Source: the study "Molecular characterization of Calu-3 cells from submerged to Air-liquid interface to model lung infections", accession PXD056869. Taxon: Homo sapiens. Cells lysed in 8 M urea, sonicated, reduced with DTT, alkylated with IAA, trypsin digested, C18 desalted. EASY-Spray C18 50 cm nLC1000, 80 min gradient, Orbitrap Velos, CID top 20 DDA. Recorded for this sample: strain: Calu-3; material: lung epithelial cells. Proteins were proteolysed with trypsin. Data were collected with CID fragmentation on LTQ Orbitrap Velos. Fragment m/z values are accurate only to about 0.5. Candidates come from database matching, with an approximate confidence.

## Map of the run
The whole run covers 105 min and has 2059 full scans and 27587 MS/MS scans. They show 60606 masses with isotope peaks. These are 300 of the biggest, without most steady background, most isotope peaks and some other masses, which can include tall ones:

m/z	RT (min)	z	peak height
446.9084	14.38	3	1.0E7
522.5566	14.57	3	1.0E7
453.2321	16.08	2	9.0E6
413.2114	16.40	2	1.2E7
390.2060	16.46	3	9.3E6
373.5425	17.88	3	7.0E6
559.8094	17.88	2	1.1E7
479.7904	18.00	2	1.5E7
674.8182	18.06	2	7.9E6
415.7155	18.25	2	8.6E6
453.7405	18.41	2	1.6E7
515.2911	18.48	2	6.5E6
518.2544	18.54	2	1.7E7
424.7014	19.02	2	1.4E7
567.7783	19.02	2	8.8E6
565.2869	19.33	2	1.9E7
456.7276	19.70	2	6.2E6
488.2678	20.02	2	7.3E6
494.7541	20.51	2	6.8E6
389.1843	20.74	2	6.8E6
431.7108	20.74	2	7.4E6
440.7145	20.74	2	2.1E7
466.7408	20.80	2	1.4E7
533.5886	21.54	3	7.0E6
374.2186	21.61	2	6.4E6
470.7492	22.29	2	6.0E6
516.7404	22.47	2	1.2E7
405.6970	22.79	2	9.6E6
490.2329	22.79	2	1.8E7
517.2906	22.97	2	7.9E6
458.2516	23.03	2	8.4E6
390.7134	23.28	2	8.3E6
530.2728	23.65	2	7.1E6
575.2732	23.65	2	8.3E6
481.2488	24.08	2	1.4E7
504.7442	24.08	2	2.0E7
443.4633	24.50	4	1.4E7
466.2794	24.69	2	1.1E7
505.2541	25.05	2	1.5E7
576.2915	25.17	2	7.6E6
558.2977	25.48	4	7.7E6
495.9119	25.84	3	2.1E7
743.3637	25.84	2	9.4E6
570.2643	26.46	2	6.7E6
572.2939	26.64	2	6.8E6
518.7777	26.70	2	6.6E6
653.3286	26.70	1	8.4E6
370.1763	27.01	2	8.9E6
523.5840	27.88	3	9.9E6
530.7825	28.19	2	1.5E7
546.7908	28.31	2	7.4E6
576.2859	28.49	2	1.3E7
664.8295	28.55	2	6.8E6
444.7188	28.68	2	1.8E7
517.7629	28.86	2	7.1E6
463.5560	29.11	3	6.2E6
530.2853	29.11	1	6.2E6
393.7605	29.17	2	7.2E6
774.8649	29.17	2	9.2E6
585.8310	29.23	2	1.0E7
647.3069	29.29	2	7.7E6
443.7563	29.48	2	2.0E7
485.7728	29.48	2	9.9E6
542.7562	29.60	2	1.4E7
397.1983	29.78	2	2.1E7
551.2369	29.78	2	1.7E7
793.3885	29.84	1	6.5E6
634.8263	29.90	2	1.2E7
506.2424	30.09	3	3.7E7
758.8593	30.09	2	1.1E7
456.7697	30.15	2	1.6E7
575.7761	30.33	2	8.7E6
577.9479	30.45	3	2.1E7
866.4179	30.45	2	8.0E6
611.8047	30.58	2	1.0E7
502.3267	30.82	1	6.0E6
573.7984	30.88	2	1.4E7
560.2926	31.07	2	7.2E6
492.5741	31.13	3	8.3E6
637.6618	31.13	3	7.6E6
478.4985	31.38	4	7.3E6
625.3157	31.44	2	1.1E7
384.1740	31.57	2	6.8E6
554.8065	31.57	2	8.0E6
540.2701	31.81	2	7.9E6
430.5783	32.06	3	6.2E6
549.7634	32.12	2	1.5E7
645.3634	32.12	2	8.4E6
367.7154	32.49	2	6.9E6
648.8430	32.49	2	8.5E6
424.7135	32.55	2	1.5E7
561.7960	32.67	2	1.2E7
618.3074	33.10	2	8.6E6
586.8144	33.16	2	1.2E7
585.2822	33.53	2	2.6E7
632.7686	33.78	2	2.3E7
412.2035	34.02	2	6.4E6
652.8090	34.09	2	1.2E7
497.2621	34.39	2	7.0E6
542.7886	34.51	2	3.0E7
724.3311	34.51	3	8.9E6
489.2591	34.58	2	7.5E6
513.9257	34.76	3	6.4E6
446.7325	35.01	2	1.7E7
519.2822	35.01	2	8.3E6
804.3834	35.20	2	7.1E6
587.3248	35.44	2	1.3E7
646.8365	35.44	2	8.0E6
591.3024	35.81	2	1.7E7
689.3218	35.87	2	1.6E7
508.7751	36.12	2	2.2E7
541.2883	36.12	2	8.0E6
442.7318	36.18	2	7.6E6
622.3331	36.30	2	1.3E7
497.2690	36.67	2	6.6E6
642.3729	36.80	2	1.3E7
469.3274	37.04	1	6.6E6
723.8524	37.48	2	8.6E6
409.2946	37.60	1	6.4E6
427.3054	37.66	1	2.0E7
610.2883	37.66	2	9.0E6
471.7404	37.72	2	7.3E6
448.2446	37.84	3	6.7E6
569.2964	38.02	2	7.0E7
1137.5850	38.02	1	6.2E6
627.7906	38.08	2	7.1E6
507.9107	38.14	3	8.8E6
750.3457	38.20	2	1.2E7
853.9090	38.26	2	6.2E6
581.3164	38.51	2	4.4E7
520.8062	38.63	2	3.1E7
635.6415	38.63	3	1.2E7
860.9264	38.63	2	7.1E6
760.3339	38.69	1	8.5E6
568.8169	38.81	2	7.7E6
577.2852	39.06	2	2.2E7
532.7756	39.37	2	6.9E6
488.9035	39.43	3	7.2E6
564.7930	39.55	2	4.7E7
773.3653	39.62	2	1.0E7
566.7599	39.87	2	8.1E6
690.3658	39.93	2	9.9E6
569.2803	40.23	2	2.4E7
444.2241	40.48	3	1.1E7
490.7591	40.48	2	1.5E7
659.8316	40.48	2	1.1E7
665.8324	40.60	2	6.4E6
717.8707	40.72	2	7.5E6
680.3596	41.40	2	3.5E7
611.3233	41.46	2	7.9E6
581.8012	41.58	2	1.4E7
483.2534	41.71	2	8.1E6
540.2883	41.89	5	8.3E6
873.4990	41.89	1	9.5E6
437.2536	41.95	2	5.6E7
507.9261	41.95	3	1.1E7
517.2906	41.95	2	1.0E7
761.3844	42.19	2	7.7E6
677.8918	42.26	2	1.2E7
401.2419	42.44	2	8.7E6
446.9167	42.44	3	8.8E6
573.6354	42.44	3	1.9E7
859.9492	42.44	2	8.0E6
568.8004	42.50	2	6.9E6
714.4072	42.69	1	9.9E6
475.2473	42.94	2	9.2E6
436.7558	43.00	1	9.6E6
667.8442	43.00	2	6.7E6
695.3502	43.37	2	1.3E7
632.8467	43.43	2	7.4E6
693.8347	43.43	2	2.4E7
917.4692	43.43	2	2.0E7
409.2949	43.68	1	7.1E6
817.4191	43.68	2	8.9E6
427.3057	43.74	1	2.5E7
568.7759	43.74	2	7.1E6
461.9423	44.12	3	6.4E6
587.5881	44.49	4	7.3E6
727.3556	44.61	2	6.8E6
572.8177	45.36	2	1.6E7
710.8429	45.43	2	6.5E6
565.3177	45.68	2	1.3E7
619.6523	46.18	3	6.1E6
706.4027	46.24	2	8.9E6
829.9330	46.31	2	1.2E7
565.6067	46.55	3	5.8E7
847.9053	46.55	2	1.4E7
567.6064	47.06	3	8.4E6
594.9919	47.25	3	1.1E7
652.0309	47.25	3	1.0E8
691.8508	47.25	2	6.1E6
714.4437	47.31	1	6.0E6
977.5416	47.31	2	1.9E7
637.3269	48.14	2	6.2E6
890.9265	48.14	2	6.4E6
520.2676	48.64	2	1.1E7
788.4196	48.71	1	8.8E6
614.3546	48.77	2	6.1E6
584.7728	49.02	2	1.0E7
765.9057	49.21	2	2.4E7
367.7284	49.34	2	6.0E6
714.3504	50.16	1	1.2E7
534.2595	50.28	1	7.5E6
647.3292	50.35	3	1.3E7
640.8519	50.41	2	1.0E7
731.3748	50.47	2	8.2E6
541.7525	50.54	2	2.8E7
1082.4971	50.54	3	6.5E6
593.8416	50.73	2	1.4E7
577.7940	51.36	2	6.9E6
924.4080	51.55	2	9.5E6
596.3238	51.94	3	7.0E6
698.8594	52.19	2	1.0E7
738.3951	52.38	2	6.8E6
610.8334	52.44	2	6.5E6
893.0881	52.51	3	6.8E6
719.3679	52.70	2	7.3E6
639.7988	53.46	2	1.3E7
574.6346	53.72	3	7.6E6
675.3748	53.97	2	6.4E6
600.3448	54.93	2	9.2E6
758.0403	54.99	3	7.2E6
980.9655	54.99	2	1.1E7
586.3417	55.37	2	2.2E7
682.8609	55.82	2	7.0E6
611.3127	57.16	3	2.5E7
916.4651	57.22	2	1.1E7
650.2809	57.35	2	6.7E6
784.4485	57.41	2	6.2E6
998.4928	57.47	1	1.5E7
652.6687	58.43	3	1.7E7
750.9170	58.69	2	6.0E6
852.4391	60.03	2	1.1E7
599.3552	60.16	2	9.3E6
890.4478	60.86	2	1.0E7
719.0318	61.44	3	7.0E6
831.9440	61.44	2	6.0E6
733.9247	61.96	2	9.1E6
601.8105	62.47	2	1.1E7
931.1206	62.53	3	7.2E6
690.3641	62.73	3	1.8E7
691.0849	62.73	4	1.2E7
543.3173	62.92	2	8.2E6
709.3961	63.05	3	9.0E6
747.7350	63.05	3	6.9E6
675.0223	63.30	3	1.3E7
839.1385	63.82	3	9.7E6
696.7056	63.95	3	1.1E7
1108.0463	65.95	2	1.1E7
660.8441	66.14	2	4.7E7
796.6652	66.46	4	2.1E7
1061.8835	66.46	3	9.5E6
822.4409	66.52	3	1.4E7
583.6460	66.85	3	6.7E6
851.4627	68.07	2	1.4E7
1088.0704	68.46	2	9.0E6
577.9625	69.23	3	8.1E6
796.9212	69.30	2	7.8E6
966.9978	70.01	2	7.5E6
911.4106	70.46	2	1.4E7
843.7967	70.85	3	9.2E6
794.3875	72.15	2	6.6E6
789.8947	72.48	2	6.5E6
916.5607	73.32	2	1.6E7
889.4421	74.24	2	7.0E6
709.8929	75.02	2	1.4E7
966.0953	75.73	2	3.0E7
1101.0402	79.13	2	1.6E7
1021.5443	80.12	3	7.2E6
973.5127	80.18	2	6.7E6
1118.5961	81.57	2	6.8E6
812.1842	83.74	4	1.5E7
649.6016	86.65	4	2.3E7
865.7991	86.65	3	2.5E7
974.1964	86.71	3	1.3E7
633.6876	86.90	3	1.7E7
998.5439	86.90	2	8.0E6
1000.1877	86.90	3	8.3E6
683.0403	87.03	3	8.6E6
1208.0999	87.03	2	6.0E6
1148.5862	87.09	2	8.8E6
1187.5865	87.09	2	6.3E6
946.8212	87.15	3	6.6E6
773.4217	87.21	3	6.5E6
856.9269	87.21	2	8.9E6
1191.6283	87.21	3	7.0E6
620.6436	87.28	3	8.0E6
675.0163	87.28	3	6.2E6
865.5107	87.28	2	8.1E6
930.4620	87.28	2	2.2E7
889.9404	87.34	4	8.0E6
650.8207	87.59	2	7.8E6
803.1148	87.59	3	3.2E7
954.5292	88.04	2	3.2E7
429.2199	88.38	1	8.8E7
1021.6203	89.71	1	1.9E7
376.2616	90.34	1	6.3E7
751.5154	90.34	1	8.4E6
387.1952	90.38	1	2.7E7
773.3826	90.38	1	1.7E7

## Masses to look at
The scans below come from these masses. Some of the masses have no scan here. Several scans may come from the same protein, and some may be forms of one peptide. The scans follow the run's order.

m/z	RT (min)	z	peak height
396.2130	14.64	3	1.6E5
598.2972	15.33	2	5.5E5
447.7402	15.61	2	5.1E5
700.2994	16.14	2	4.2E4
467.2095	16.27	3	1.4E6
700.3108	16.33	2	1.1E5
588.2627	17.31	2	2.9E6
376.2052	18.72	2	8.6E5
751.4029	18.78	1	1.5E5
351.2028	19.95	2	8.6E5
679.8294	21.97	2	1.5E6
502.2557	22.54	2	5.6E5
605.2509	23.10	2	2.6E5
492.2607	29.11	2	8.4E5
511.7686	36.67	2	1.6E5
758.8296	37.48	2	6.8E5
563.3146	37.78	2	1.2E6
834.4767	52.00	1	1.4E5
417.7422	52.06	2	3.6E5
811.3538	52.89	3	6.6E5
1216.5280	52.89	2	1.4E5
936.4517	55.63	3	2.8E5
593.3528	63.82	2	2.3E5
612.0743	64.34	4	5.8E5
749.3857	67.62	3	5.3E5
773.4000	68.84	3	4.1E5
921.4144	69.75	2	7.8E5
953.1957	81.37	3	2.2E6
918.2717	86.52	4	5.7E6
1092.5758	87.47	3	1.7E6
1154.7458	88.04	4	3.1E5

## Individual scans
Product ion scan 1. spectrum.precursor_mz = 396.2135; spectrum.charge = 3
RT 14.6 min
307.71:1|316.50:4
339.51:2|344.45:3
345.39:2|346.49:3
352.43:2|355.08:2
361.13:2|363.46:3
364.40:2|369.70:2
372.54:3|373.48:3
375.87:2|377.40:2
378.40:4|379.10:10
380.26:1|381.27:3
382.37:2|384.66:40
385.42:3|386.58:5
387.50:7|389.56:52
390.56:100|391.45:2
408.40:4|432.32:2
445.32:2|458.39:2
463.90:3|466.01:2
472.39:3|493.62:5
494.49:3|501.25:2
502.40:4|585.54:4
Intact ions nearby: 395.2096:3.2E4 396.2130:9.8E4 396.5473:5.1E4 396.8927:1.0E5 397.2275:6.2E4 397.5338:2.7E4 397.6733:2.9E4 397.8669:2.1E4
What each peak is:
390.56	precursor-H2O+++
Peptide candidates:
1. QDQKPGTSGLR: long shot
2. PRTASTAETPR: long shot
The evidence is split between these peptides.
Protein: Phosphoglucomutase-1 (PGM1, P36871), if the peptide is right

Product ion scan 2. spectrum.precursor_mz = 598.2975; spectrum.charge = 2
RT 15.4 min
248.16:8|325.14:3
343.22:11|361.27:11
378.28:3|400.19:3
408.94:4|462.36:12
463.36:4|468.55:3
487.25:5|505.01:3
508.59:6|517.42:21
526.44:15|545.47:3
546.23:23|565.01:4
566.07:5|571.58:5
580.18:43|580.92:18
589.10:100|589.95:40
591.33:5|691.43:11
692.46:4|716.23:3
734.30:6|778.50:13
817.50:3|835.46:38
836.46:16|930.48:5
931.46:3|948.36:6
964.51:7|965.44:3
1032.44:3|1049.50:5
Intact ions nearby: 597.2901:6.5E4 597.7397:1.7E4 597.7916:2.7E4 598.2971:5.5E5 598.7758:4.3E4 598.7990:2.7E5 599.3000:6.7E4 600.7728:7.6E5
What each peak is:
248.16	y(2)+ +TK
361.27	y(3)+ +L
462.36	y(4)+ +T
691.43	y(6)+ +TQ
778.50	y(7)+ +S
835.46	y(8)+ +G
964.51	y(9)+ +E
526.44	y(10)++ +S
734.30	b(8)+
948.36	b(10)+ +TL
1049.50	b(11)+ +T
517.42	y(10)-H2O++
400.19	b(5)-H2O+
487.25	b(6)-H2O+
716.23	b(8)-H2O+
930.48	b(10)-H2O+
1032.44	b(11)-NH3+
343.22	y(3)-H2O+ or b(4)-H2O+
589.10	precursor-H2O++
463.36	y(4)+ iso1
692.46	y(6)+ iso1
836.46	y(8)+ iso1
965.44	y(9)+ iso1
Peptide candidates:
1. SGSEGSTQTLTK: near certain
Protein: Protein S100-P (S100P, P25815)

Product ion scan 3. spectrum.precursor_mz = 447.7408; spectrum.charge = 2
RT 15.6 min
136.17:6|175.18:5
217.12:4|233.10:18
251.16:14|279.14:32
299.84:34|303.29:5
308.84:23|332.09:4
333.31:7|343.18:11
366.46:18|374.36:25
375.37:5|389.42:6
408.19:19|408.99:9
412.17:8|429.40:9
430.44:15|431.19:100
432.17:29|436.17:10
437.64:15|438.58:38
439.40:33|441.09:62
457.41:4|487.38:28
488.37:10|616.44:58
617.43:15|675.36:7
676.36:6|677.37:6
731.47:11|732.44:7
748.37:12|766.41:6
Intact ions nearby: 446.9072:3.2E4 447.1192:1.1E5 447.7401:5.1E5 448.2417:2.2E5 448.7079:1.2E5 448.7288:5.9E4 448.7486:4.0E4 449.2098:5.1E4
What each peak is:
303.29	y(2)+ +RK
374.36	y(3)+ +A
487.38	y(4)+ +L
616.44	y(5)+ +E
308.84	y(5)++
731.47	y(6)+ +D
366.46	y(6)++
279.14	b(2)+ +YD
408.19	b(3)+ +E
748.37	b(6)+ +LAR
299.84	y(5)-H2O++
251.16	a(2)+
438.58	precursor-H2O++
375.37	y(3)+ iso1
488.37	y(4)+ iso1
617.43	y(5)+ iso1
732.44	y(6)+ iso1
Peptide candidates:
1. YDELARK: near certain
Protein: Keratin, type I cytoskeletal 18 (KRT18, P05783) (or a close relative)

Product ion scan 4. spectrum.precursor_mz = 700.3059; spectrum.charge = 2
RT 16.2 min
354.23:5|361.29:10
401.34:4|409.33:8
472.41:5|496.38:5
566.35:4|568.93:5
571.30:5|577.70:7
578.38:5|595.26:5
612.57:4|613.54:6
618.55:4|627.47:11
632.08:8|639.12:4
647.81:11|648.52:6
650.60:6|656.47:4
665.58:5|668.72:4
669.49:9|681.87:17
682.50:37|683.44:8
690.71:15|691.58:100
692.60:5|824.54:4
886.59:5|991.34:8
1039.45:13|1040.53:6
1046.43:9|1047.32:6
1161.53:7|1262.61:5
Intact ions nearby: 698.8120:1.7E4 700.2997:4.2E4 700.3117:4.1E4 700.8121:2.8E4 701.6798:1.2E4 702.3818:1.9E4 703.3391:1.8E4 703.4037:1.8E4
What each peak is:
409.33	y(3)+ +YVK
595.26	y(5)+ +AD
886.59	y(8)+ +PGH
1046.43	y(9)+ +C(+57.02)
1161.53	y(10)+ +D
1262.61	y(11)+ +T
632.08	y(11)++
354.23	b(3)+ +HTD
991.34	b(9)+
627.47	b(11)++ +YV
578.38	y(5)-NH3+
691.58	precursor-H2O++
1047.32	y(9)+ iso1
Peptide candidates:
1. HTDC(+57.02)PGHADYVK: very likely
Protein: Elongation factor Tu, mitochondrial (TUFM, P49411)

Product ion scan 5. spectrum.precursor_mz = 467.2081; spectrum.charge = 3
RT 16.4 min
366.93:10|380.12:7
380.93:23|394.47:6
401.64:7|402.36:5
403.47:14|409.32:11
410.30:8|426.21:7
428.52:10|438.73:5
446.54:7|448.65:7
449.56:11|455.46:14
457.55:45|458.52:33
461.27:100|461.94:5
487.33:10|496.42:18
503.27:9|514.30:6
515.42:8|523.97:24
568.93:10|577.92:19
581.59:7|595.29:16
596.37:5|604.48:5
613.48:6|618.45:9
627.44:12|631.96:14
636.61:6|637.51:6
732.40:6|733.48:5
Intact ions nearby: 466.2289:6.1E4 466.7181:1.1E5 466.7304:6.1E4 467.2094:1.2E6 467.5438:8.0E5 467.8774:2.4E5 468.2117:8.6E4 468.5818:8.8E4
Same neutral mass as scan 4, at another charge and at about the same time. Recurring here: scan 4's b(11)++, y(3)+, y(5)+ and y(11)++.
What each peak is:
409.32	y(3)+ +YVK
595.29	y(5)+ +AD
732.40	y(6)+ +H
366.93	y(6)++
523.97	y(9)++ +C(+57.02)PG
631.96	y(11)++ +TD
514.30	b(4)+
403.47	b(7)++ +PGH
438.73	b(8)++ +A
496.42	b(9)++ +D
577.92	b(10)++ +Y
627.44	b(11)++ +V
487.33	b(9)-H2O++
568.93	b(10)-H2O++
618.45	b(11)-H2O++
461.27	precursor-H2O+++
596.37	y(5)+ iso1
Peptide candidates:
1. HTDC(+57.02)PGHADYVK: near certain
Protein: Elongation factor Tu, mitochondrial (TUFM, P49411)

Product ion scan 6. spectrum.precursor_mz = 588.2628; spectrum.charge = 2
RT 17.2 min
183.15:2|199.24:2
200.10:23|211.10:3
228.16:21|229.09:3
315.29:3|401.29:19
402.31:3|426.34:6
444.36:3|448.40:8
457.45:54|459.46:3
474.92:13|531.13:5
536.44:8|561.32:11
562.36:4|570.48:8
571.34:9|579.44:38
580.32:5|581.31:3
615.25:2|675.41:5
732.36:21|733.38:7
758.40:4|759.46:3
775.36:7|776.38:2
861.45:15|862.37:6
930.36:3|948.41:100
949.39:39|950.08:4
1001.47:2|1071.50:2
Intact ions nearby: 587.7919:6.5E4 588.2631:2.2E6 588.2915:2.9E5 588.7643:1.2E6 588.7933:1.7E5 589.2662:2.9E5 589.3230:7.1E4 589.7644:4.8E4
What each peak is:
401.29	y(3)+ +PER
561.32	y(4)+ +C(+57.02)
675.41	y(5)+ +N
732.36	y(6)+ +G
861.45	y(7)+ +E
948.41	y(8)+ +S
474.92	y(8)++
228.16	b(2)+ +NI
315.29	b(3)+ +S
444.36	b(4)+ +E
615.25	b(6)+ +GN
775.36	b(7)+ +C(+57.02)
1001.47	b(9)+ +PE
930.36	y(8)-H2O+
211.10	b(2)-NH3+
426.34	b(4)-H2O+
758.40	b(7)-NH3+
200.10	a(2)+
579.44	precursor-H2O++
402.31	y(3)+ iso1
562.36	y(4)+ iso1
733.38	y(6)+ iso1
759.46	b(7)-NH3+ iso1
776.38	b(7)+ iso1
862.37	y(7)+ iso1
949.39	y(8)+ iso1
Peptide candidates:
1. NISEGNC(+57.02)PER: near certain
Protein: Poly(rC)-binding protein 1 (PCBP1, Q15365) (or a close relative)

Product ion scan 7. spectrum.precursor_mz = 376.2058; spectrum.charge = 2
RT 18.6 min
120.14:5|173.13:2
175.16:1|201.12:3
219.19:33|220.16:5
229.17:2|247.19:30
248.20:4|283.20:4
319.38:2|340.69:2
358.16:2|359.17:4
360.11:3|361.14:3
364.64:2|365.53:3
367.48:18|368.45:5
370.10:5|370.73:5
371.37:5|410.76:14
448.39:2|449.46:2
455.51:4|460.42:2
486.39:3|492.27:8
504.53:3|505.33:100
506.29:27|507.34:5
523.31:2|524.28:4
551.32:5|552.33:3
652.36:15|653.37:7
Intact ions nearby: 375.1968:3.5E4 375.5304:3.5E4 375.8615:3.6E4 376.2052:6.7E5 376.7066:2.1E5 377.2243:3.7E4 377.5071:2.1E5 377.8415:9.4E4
What each peak is:
248.20	y(2)+ +TK
505.33	y(5)+ +GEA
652.36	y(6)+ +F
247.19	b(2)+ +VF
229.17	b(2)-H2O+
486.39	b(5)-H2O+
219.19	a(2)+
367.48	precursor-H2O++
120.14	Imm-F
506.29	y(5)+ iso1
653.37	y(6)+ iso1
Peptide candidates:
1. VFGEATK: near certain
Protein: Cathepsin D (CTSD, P07339)

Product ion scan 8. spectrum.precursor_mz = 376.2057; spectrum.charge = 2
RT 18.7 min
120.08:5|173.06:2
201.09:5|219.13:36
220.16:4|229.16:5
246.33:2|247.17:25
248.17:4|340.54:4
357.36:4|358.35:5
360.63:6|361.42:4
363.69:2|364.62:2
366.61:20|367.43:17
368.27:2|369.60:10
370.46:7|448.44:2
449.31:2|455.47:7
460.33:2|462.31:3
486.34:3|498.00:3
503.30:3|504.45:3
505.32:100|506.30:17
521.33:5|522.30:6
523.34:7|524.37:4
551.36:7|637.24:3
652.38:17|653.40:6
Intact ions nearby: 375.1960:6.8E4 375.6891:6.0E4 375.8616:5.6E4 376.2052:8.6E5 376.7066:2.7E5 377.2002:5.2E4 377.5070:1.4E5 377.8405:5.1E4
Same precursor as scan 7 and at about the same time. Shared peaks include that scan's b(2)+, y(5)+ and y(6)+.
What each peak is:
505.32	y(5)+
652.38	y(6)+ +F
247.17	b(2)+ +VF
504.45	b(5)+ +GEA
229.16	b(2)-H2O+
486.34	b(5)-H2O+
219.13	a(2)+
120.08	Imm-F
506.30	y(5)+ iso1
653.40	y(6)+ iso1
Peptide candidates:
1. VFGEATK: near certain
Protein: Cathepsin D (CTSD, P07339)

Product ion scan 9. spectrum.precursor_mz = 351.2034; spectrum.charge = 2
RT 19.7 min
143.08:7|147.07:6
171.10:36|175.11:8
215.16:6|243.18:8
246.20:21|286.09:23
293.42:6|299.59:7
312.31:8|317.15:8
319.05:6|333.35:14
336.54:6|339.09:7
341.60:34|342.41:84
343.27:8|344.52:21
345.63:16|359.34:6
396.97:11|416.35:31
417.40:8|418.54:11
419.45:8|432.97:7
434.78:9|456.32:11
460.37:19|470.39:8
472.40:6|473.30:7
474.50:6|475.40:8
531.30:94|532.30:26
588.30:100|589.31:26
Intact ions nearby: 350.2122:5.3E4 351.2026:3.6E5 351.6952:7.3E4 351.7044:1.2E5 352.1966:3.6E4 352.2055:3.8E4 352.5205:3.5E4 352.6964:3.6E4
What each peak is:
175.11	y(1)+ +R
246.20	y(2)+ +A
359.34	y(3)+ +I
416.35	y(4)+ +G
531.30	y(5)+ +D
588.30	y(6)+ +G
171.10	b(2)+ +IG
286.09	b(3)+ +D
456.32	b(5)+ +GI
143.08	a(2)+
342.41	precursor-H2O++
417.40	y(4)+ iso1
532.30	y(5)+ iso1
589.31	y(6)+ iso1
Peptide candidates:
1. IGDGIAR: near certain
Protein: ATP synthase F(1) complex subunit alpha, mitochondrial (ATP5F1A, P25705)

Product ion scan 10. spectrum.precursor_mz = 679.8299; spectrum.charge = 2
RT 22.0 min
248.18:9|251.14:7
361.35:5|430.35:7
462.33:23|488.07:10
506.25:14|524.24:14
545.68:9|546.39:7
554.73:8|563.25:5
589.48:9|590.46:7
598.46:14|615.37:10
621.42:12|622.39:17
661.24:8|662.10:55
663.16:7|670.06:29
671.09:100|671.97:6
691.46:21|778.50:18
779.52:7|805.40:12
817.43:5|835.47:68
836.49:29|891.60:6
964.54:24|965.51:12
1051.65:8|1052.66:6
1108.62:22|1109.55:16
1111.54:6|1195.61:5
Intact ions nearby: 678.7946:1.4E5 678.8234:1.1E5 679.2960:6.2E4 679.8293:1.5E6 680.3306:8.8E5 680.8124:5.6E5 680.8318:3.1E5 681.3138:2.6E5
Relative to scan 2, the neutral mass is about 163.06 Da heavier. The peaks in common include scan 2's y(2)+, y(3)+, y(4)+, y(6)+, y(7)+, y(8)+ and y(9)+. Shifted by that mass: that scan's b(10)+ to 1111.54 (b(11)+ here).
What each peak is:
248.18	y(2)+ +TK
361.35	y(3)+ +L
462.33	y(4)+ +T
691.46	y(6)+ +TQ
778.50	y(7)+ +S
835.47	y(8)+ +G
964.54	y(9)+ +E
1051.65	y(10)+ +S
1108.62	y(11)+ +G
554.73	y(11)++
598.46	y(12)++ +S
251.14	b(2)+ +YS
524.24	b(5)+ +GSE
1111.54	b(11)+
817.43	y(8)-H2O+
589.48	y(12)-H2O++
506.25	b(5)-H2O+
563.25	b(6)-H2O+
671.09	precursor-H2O++
779.52	y(7)+ iso1
836.49	y(8)+ iso1
965.51	y(9)+ iso1
1052.66	y(10)+ iso1
1109.55	y(11)+ iso1
Peptide candidates:
1. YSGSEGSTQTLTK: near certain
Protein: Protein S100-P (S100P, P25815)

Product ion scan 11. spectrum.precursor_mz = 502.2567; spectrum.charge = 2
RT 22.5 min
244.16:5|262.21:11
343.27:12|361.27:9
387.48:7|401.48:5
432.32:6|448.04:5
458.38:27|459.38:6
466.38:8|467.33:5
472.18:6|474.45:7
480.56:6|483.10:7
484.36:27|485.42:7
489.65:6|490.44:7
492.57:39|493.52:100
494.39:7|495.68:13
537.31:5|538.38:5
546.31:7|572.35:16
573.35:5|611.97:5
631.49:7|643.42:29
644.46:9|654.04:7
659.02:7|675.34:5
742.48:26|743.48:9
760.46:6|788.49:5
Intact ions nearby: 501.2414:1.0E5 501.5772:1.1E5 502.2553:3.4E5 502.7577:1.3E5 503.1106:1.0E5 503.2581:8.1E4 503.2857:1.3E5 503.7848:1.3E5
What each peak is:
458.38	y(4)+
572.35	y(5)+ +N
643.42	y(6)+ +A
742.48	y(7)+ +V
432.32	b(4)+
546.31	b(5)+ +N
262.21	y(2)+ or b(2)+
343.27	y(3)-H2O+ or b(3)-H2O+
361.27	b(3)+ or y(3)+
493.52	precursor-H2O++
459.38	y(4)+ iso1
573.35	y(5)+ iso1
644.46	y(6)+ iso1
743.48	y(7)+ iso1
Peptide candidates:
1. C(+57.02)TVANPVSR: near certain
Protein: Major vault protein (MVP, Q14764)

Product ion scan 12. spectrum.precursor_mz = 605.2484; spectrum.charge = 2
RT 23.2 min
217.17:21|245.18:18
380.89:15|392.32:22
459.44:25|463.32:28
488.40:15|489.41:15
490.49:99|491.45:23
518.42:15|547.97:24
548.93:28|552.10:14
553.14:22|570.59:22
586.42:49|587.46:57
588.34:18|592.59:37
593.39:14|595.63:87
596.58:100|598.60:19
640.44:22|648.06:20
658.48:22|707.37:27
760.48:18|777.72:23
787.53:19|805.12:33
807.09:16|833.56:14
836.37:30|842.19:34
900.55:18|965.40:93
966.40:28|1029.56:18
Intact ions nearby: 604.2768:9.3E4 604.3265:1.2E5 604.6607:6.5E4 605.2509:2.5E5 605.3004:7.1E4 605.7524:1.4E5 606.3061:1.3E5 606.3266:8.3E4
What each peak is:
392.32	y(3)+ +C(+57.02)GR
463.32	y(4)+ +A
707.37	y(6)+ +DE
836.37	y(7)+ +E
965.40	y(8)+ +E
548.93	y(9)++ +M
245.18	b(2)+ +IM
217.17	a(2)+
596.58	precursor-H2O++
966.40	y(8)+ iso1
Peptide candidates:
1. IMEEDEAC(+57.02)GR: near certain
Protein: Junction plakoglobin (JUP, P14923)

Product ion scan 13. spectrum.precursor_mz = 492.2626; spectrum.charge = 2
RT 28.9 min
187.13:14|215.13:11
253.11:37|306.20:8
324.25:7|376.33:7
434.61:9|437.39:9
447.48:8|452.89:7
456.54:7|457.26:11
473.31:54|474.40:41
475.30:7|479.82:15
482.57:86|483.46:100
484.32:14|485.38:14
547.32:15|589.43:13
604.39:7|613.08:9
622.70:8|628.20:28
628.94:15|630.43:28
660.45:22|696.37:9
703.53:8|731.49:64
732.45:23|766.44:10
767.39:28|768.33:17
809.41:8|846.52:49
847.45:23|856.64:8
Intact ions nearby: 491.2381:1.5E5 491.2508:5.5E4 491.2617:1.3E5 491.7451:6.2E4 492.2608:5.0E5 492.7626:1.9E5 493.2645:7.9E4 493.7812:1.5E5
What each peak is:
547.32	y(4)+
660.45	y(5)+ +L
731.49	y(6)+ +A
846.52	y(7)+ +D
253.11	b(2)+ +HD
324.25	b(3)+ +A
437.39	b(4)+ +L
696.37	b(6)+ +C(+57.02)V
809.41	b(7)+ +I
306.20	b(3)-H2O+
483.46	precursor-H2O++
732.45	y(6)+ iso1
847.45	y(7)+ iso1
Peptide candidates:
1. HDALC(+57.02)VIR: near certain
Protein: T-complex protein 1 subunit epsilon (CCT5, P48643) (or a close relative)

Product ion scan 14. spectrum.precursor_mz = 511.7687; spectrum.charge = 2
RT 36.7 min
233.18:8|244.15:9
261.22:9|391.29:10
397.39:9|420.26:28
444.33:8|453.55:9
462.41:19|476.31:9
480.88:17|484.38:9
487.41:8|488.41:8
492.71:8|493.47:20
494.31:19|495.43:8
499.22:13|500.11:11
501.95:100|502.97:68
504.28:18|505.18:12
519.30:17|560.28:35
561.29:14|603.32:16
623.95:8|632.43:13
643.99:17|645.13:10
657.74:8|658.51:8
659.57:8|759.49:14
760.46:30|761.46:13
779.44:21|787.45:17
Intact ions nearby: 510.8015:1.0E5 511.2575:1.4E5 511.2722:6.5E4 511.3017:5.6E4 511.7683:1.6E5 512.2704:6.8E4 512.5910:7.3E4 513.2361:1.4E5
What each peak is:
420.26	y(4)+
519.30	y(5)+ +V
632.43	y(6)+ +L
779.44	y(7)+ +F
244.15	b(2)+ +DQ
391.29	b(3)+ +F
504.28	b(4)+ +L
603.32	b(5)+ +V
476.31	a(4)+
Peptide candidates:
1. DQFLVGTSR: near certain
Protein: Echinoderm microtubule-associated protein-like 4 (EML4, Q9HC35)

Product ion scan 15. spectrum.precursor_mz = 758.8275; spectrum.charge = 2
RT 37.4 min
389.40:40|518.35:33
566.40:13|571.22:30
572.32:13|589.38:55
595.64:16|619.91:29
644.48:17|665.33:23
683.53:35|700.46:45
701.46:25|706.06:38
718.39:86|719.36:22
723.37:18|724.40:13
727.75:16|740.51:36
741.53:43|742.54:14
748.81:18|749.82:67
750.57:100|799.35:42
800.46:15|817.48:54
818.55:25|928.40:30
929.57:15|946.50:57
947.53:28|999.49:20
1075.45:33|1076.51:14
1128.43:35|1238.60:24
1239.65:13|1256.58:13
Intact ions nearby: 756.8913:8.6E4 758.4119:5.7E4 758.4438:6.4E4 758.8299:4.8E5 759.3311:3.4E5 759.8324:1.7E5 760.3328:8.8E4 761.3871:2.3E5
What each peak is:
389.40	y(4)+
518.35	y(5)+ +E
589.38	y(6)+ +A
718.39	y(7)+ +E
817.48	y(8)+ +V
946.50	y(9)+ +E
1075.45	y(10)+ +E
1238.60	y(11)+ +Y
619.91	y(11)++
571.22	b(4)+
799.35	b(6)+ +EV
928.40	b(7)+ +E
999.49	b(8)+ +A
1128.43	b(9)+ +E
1256.58	b(11)+ +GA
749.82	precursor-H2O++
719.36	y(7)+ iso1
818.55	y(8)+ iso1
929.57	b(7)+ iso1
947.53	y(9)+ iso1
1076.51	y(10)+ iso1
1239.65	y(11)+ iso1
Peptide candidates:
1. YDYEEVEAEGANK: near certain
Protein: Phosphoglucomutase-1 (PGM1, P36871)

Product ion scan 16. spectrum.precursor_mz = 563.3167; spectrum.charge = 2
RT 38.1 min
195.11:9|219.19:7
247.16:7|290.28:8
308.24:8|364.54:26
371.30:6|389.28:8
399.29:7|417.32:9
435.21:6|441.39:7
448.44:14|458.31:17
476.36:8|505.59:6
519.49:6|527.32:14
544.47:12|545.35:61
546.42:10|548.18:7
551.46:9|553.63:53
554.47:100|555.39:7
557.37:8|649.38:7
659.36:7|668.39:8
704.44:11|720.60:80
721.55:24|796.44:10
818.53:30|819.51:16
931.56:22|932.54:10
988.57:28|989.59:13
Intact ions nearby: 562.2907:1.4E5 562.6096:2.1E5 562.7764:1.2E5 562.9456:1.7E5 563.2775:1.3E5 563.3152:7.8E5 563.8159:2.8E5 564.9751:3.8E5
What each peak is:
371.30	y(3)+ +PVR
458.31	y(4)+ +S
557.37	y(5)+ +V
704.44	y(6)+ +F
818.53	y(7)+ +N
931.56	y(8)+ +I
988.57	y(9)+ +G
195.11	b(2)+ +HG
308.24	b(3)+ +I
668.39	b(6)+ +NFV
476.36	b(9)++ +SPV
441.39	y(4)-NH3+
290.28	b(3)-H2O+
554.47	precursor-H2O++
819.51	y(7)+ iso1
932.54	y(8)+ iso1
989.59	y(9)+ iso1
Peptide candidates:
1. HGINFVSPVR: near certain
Protein: Dipeptidyl peptidase 1 (CTSC, P53634)

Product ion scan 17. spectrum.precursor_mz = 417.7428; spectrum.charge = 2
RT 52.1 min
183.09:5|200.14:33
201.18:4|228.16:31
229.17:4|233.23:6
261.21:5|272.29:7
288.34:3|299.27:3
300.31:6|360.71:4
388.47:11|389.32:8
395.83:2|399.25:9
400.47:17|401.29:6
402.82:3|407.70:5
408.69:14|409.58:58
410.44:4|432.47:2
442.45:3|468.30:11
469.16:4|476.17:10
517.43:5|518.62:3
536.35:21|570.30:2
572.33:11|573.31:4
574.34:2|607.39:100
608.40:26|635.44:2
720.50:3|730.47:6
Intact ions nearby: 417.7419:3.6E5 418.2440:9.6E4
What each peak is:
536.35	y(4)+
607.39	y(5)+ +A
720.50	y(6)+ +L
228.16	b(2)+ +NL
299.27	b(3)+ +A
200.14	a(2)+
408.69	precursor-H2O++
409.58	precursor-NH3++
608.40	y(5)+ iso1
Peptide candidates:
1. NLAELFK: very likely
Protein: Peroxiredoxin-5, mitochondrial (PRDX5, P30044)

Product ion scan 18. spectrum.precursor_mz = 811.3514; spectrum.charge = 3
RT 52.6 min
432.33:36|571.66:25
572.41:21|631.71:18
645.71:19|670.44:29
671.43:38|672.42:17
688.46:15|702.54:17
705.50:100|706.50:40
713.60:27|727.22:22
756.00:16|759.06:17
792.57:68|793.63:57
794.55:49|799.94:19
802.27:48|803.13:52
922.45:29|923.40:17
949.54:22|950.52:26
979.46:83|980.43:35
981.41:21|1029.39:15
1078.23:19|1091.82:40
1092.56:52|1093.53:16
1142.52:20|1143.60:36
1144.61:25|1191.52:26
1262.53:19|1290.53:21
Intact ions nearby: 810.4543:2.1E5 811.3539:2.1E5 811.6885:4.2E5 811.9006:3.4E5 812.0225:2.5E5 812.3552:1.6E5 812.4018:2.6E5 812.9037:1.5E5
What each peak is:
705.50	y(6)+
922.45	y(8)+ +GC(+57.02)
979.46	y(9)+ +G
1142.52	y(10)+ +Y
571.66	y(10)++
702.54	y(13)++ +GGF
1091.82	y(19)++
1029.39	b(8)+
1290.53	b(11)+ +GGF
727.22	b(12)++ +Y
756.00	b(13)++ +G
1078.23	b(19)++
688.46	y(6)-NH3+
645.71	b(11)++ or y(11)++
1143.60	b(20)++ or b(10)+
706.50	y(6)+ iso1
923.40	y(8)+ iso1
980.43	y(9)+ iso1
Peptide candidates:
1. YSSEYHYVGGFYGGC(+57.02)NEALMK: very likely
Protein: Dipeptidyl peptidase 1 (CTSC, P53634)

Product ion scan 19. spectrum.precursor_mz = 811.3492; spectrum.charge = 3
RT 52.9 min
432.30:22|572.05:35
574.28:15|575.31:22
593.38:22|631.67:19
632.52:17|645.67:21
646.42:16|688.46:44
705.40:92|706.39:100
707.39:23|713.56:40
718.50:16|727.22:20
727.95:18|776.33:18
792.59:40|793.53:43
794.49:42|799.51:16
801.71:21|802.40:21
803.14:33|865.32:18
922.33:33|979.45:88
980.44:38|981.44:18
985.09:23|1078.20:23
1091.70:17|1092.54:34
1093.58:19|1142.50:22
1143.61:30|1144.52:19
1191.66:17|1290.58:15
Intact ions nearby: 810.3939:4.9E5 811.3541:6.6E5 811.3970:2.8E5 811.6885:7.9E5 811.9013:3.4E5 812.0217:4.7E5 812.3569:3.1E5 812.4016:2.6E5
Same precursor as scan 18 and at about the same time. Recurring here: that scan's b(12)++, b(19)++, y(6)+, y(8)+, y(9)+, y(10)+, y(10)++ and y(19)++.
What each peak is:
705.40	y(6)+
865.32	y(7)+ +C(+57.02)
922.33	y(8)+ +G
979.45	y(9)+ +G
1142.50	y(10)+ +Y
572.05	y(10)++
1091.70	y(19)++
1290.58	b(11)+
727.22	b(12)++ +Y
1078.20	b(19)++
574.28	y(5)-NH3+
718.50	b(12)-H2O++
645.67	b(11)++ or y(11)++
1143.61	b(20)++ or b(10)+
980.44	y(9)+ iso1
Peptide candidates:
1. YSSEYHYVGGFYGGC(+57.02)NEALMK: very likely
Protein: Dipeptidyl peptidase 1 (CTSC, P53634)

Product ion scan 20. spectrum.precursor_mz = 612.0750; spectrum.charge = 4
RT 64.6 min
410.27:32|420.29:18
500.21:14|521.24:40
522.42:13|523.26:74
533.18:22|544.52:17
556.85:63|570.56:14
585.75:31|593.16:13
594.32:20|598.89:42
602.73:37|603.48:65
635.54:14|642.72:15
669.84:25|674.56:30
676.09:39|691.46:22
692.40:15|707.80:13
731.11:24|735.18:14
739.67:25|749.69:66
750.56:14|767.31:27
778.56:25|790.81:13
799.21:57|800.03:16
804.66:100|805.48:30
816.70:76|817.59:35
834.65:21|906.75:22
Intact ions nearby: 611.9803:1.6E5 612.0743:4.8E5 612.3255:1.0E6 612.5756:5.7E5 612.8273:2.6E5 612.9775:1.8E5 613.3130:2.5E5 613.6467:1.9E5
What each peak is:
420.29	y(3)+ +LC(+57.02)K
521.24	y(4)+ +T
691.46	y(6)+ +GL
778.56	y(7)+ +S
635.54	b(10)++
500.21	b(12)+++ +VE
799.21	b(13)++ +V
533.18	b(13)+++
834.65	b(14)++ +A
556.85	b(14)+++
585.75	b(15)+++ +S
906.75	b(16)++ +G
642.72	b(17)+++ +L
676.09	b(11)-H2O++ or b(18)+++
749.69	b(12)++ or y(19)+++
522.42	y(4)+ iso1
Peptide candidates:
1. KAYWQVHLDQVEVASGLTLC(+57.02)K: very likely
Protein: Cathepsin D (CTSD, P07339)

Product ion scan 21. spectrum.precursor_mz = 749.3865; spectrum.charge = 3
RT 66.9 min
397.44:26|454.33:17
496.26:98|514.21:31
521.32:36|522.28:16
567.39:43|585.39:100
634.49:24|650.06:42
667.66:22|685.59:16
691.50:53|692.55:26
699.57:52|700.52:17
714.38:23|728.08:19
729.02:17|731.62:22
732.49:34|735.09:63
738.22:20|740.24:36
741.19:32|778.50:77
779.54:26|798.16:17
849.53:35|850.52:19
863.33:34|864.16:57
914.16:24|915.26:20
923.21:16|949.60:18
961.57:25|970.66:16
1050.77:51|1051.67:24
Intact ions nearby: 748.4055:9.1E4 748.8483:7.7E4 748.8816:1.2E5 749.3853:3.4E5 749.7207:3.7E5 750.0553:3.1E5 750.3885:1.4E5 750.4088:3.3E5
Relative to scan 20, this peptide measures about 199.13 Da lighter. Recurring here: scan 20's y(4)+, y(6)+ and y(7)+. Moved by the same mass, divided by the ion's charge: scan 20's b(13)++ to 699.57 (b(11)++ here), b(14)++ to 735.09 (b(12)++ here).
What each peak is:
521.32	y(4)+
634.49	y(5)+ +L
691.50	y(6)+ +G
778.50	y(7)+ +S
849.53	y(8)+ +A
714.38	b(5)+
585.39	b(9)++
650.06	b(10)++ +E
699.57	b(11)++ +V
735.09	b(12)++ +A
863.33	b(15)++ +SGL
914.16	b(16)++ +T
970.66	b(17)++ +L
1050.77	b(18)++ +C(+57.02)
798.16	b(14)-H2O++
961.57	b(17)-H2O++
522.28	y(4)+ iso1
692.55	y(6)+ iso1
779.54	y(7)+ iso1
850.52	y(8)+ iso1
Peptide candidates:
1. YWQVHLDQVEVASGLTLC(+57.02)K: near certain
Protein: Cathepsin D (CTSD, P07339)

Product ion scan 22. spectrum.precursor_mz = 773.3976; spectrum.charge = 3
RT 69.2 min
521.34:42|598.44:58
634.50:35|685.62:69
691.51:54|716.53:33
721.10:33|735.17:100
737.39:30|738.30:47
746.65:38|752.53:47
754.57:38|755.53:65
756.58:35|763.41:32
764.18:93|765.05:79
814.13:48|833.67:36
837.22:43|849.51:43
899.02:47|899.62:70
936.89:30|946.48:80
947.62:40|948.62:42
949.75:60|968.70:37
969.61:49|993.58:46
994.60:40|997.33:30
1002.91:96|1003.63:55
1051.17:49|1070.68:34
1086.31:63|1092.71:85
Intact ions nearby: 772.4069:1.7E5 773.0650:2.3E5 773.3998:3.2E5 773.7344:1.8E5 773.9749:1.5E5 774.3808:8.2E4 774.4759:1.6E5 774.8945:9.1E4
What each peak is:
521.34	y(4)+
634.50	y(5)+ +L
691.51	y(6)+ +G
849.51	y(8)+ +AS
948.62	y(9)+ +V
685.62	b(11)++
735.17	b(12)++ +V
814.13	b(14)++ +AS
899.02	b(16)++ +GL
1086.31	b(19)++ +TLC(+57.02)
Peptide candidates:
1. AYWQVHLDQVEVASGLTLC(+57.02)K via the M+1 peak: toss-up
Protein: Cathepsin D (CTSD, P07339), if the peptide is right

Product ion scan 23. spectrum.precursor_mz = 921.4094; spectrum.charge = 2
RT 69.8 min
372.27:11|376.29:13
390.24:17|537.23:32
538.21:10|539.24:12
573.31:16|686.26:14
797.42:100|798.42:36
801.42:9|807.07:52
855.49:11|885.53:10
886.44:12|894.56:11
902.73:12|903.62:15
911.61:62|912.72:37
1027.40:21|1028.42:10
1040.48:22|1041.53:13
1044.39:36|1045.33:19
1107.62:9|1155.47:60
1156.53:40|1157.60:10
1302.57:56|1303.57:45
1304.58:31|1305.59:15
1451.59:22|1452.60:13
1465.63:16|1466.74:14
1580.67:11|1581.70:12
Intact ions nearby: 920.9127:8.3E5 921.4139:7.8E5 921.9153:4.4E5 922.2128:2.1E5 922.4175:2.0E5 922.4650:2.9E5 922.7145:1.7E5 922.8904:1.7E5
What each peak is:
390.24	y(3)+ +ENK
537.23	y(4)+ +F
797.42	y(6)+ +PY
1040.48	y(8)+ +EN
1155.47	y(9)+ +D
1302.57	y(10)+ +F
1465.63	y(11)+ +Y
807.07	y(12)++ +F
376.29	b(3)+ +IDF
539.24	b(4)+ +Y
686.26	b(5)+ +F
801.42	b(6)+ +D
1044.39	b(8)+ +EN
1451.59	b(11)+ +PYF
1580.67	b(12)+ +E
372.27	y(3)-H2O+
855.49	y(13)-H2O++
1027.40	b(8)-NH3+
538.21	y(4)+ iso1
798.42	y(6)+ iso1
1028.42	b(8)-NH3+ iso1
1041.53	y(8)+ iso1
1045.33	b(8)+ iso1
1156.53	y(9)+ iso1
1303.57	y(10)+ iso1
1452.60	b(11)+ iso1
1466.74	y(11)+ iso1
1581.70	b(12)+ iso1
Peptide candidates:
1. IDFYFDENPYFENK via the M+1 peak: toss-up
2. IDFYFDEN(+0.98)PYFENK: long shot
The extra dalton could be deamidation or an isotope peak.
Protein: Protein SET (SET, Q01105) (or a close relative)

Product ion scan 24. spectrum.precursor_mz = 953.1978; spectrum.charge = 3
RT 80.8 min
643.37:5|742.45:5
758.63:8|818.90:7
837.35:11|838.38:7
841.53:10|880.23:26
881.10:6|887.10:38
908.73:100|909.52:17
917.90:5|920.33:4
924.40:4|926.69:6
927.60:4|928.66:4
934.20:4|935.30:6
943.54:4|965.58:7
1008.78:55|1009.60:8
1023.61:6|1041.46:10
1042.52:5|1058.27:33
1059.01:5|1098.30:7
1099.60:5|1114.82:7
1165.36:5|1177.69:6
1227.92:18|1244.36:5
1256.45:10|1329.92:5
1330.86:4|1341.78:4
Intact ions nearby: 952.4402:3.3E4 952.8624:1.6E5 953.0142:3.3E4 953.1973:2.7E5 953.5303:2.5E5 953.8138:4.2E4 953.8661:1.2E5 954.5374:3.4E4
What each peak is:
880.23	y(16)++
908.73	y(17)++ +G
1008.78	y(19)++ +SL
1058.27	y(20)++ +V
1227.92	y(23)++ +PEL
1256.45	y(24)++ +G
887.10	y(25)+++ +F
742.45	b(7)+
841.53	b(8)+ +V
1041.46	b(10)+ +SL
1042.52	b(10)+ iso1
Peptide candidates:
1. VVFGPELVSLGPEEQFTVLSLSAGRPK via the M+1 peak: very likely
Protein: Major vault protein (MVP, Q14764)

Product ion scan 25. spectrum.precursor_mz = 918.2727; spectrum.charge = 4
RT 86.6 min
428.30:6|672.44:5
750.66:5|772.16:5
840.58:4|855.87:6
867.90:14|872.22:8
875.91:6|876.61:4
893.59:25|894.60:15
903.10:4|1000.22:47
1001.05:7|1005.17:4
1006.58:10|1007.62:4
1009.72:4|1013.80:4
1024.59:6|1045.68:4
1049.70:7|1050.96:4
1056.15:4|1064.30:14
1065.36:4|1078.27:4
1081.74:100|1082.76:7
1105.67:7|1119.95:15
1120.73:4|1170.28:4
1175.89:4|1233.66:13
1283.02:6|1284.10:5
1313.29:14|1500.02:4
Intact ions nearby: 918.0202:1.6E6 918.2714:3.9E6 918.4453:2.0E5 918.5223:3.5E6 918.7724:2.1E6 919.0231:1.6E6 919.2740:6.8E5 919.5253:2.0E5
What each peak is:
893.59	y(8)+
1006.58	y(9)+ +L
1105.67	y(10)+ +V
1313.29	y(24)++
1500.02	y(27)++ +PLY
1000.22	y(27)+++
1081.74	y(29)+++ +PF
1119.95	y(30)+++ +D
428.30	b(4)+
672.44	b(6)+ +PF
1045.68	b(9)+ +PLY
1013.80	b(18)++
1064.30	b(19)++ +T
1233.66	b(22)++ +PLQ(+0.98)
876.61	y(8)-NH3+
894.60	y(8)+ iso1
1007.62	y(9)+ iso1
Peptide candidates:
1. LAQDPFPLYPGEVLEKDITPLQ(+0.98)VVLPNTALHLK: toss-up
2. LAQDPFPLYPGEVLEKDITPLQVVLPNTALHLK via the M+1 peak: long shot
The extra dalton could be deamidation or an isotope peak.
Protein: Major vault protein (MVP, Q14764), if the peptide is right

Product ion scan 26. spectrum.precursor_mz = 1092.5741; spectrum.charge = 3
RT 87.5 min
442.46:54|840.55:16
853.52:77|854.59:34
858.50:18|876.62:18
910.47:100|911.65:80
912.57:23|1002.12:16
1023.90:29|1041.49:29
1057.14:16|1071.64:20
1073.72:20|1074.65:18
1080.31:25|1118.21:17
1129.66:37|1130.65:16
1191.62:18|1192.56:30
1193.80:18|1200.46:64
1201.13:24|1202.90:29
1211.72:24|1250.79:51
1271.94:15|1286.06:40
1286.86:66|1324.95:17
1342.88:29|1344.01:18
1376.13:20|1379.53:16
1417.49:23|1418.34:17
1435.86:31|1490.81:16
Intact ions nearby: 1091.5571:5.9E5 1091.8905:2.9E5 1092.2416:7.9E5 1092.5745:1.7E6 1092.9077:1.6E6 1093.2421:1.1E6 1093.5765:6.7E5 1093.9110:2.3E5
What each peak is:
442.46	y(4)+
853.52	y(8)+
910.47	y(9)+ +G
1041.49	y(10)+ +M
1250.79	y(24)++
876.62	b(9)+
1417.49	b(28)++
858.50	b(9)-H2O+
1080.31	b(21)-H2O++
1202.90	b(24)-H2O++
1200.46	y(23)++ or b(12)+
1211.72	y(12)+ or b(24)++
1324.95	b(26)++ or y(13)+
854.59	y(8)+ iso1
Peptide candidates:
1. STLITDGSTPINLFNTAFGLLGMGPEGQPLGR via the M+1 peak: likely
2. STLITDGSTPIN(+0.98)LFNTAFGLLGMGPEGQPLGR: long shot
3. STLITDGSTPINLFN(+0.98)TAFGLLGMGPEGQPLGR: long shot
Protein: Major vault protein (MVP, Q14764)

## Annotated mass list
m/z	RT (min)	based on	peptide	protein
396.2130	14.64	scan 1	QDQKPGTSGLR (only a guess)	PGM1, if the peptide is right
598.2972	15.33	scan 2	SGSEGSTQTLTK	S100P
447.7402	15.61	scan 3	YDELARK	KRT18 (or a close relative)
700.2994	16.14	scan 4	HTDC(+57.02)PGHADYVK	TUFM
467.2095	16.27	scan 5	HTDC(+57.02)PGHADYVK	TUFM
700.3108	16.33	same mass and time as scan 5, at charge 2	HTDC(+57.02)PGHADYVK	TUFM
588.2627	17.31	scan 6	NISEGNC(+57.02)PER	PCBP1 (or a close relative)
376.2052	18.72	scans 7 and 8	VFGEATK	CTSD
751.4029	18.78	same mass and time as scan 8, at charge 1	VFGEATK	CTSD
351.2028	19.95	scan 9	IGDGIAR	ATP5F1A
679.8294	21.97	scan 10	YSGSEGSTQTLTK	S100P
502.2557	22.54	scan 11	C(+57.02)TVANPVSR	MVP
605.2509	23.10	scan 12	IMEEDEAC(+57.02)GR	JUP
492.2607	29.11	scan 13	HDALC(+57.02)VIR	CCT5 (or a close relative)
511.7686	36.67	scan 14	DQFLVGTSR	EML4
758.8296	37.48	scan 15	YDYEEVEAEGANK	PGM1
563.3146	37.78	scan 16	HGINFVSPVR	CTSC
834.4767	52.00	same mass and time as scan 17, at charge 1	NLAELFK	PRDX5
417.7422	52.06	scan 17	NLAELFK	PRDX5
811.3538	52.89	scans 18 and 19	YSSEYHYVGGFYGGC(+57.02)NEALMK	CTSC
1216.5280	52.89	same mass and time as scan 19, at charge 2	YSSEYHYVGGFYGGC(+57.02)NEALMK	CTSC
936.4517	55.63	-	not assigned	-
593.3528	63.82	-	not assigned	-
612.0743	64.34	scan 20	KAYWQVHLDQVEVASGLTLC(+57.02)K	CTSD
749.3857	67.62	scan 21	YWQVHLDQVEVASGLTLC(+57.02)K	CTSD
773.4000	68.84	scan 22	AYWQVHLDQVEVASGLTLC(+57.02)K via the M+1 peak (uncertain)	CTSD, if the peptide is right
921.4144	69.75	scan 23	IDFYFDENPYFENK via the M+1 peak (uncertain)	SET (or a close relative)
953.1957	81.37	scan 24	VVFGPELVSLGPEEQFTVLSLSAGRPK via the M+1 peak	MVP
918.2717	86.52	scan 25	LAQDPFPLYPGEVLEKDITPLQ(+0.98)VVLPNTALHLK (only a guess)	MVP, if the peptide is right
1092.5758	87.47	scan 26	STLITDGSTPINLFNTAFGLLGMGPEGQPLGR via the M+1 peak (modification uncertain)	MVP
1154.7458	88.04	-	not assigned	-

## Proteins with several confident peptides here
- Scans 2 and 10: 2 peptides of Protein S100-P (S100P, P25815). These scans cover residues 18-30 of its 95 residues.
- Scans 7, 8, 20 and 21: 3 peptides of Cathepsin D (CTSD, P07339). These scans cover residues 178-184 and 267-287 of its 412 residues. Scan 22 may belong here too.
- Scans 11, 24 and 26: 3 peptides of Major vault protein (MVP, Q14764). These scans cover residues 59-67, 480-506 and 829-860 of its 893 residues. Scan 25 may belong here too.
- Scans 16, 18 and 19: 2 peptides of Dipeptidyl peptidase 1 (CTSC, P53634). These scans cover residues 241-250 and 341-361 of its 463 residues.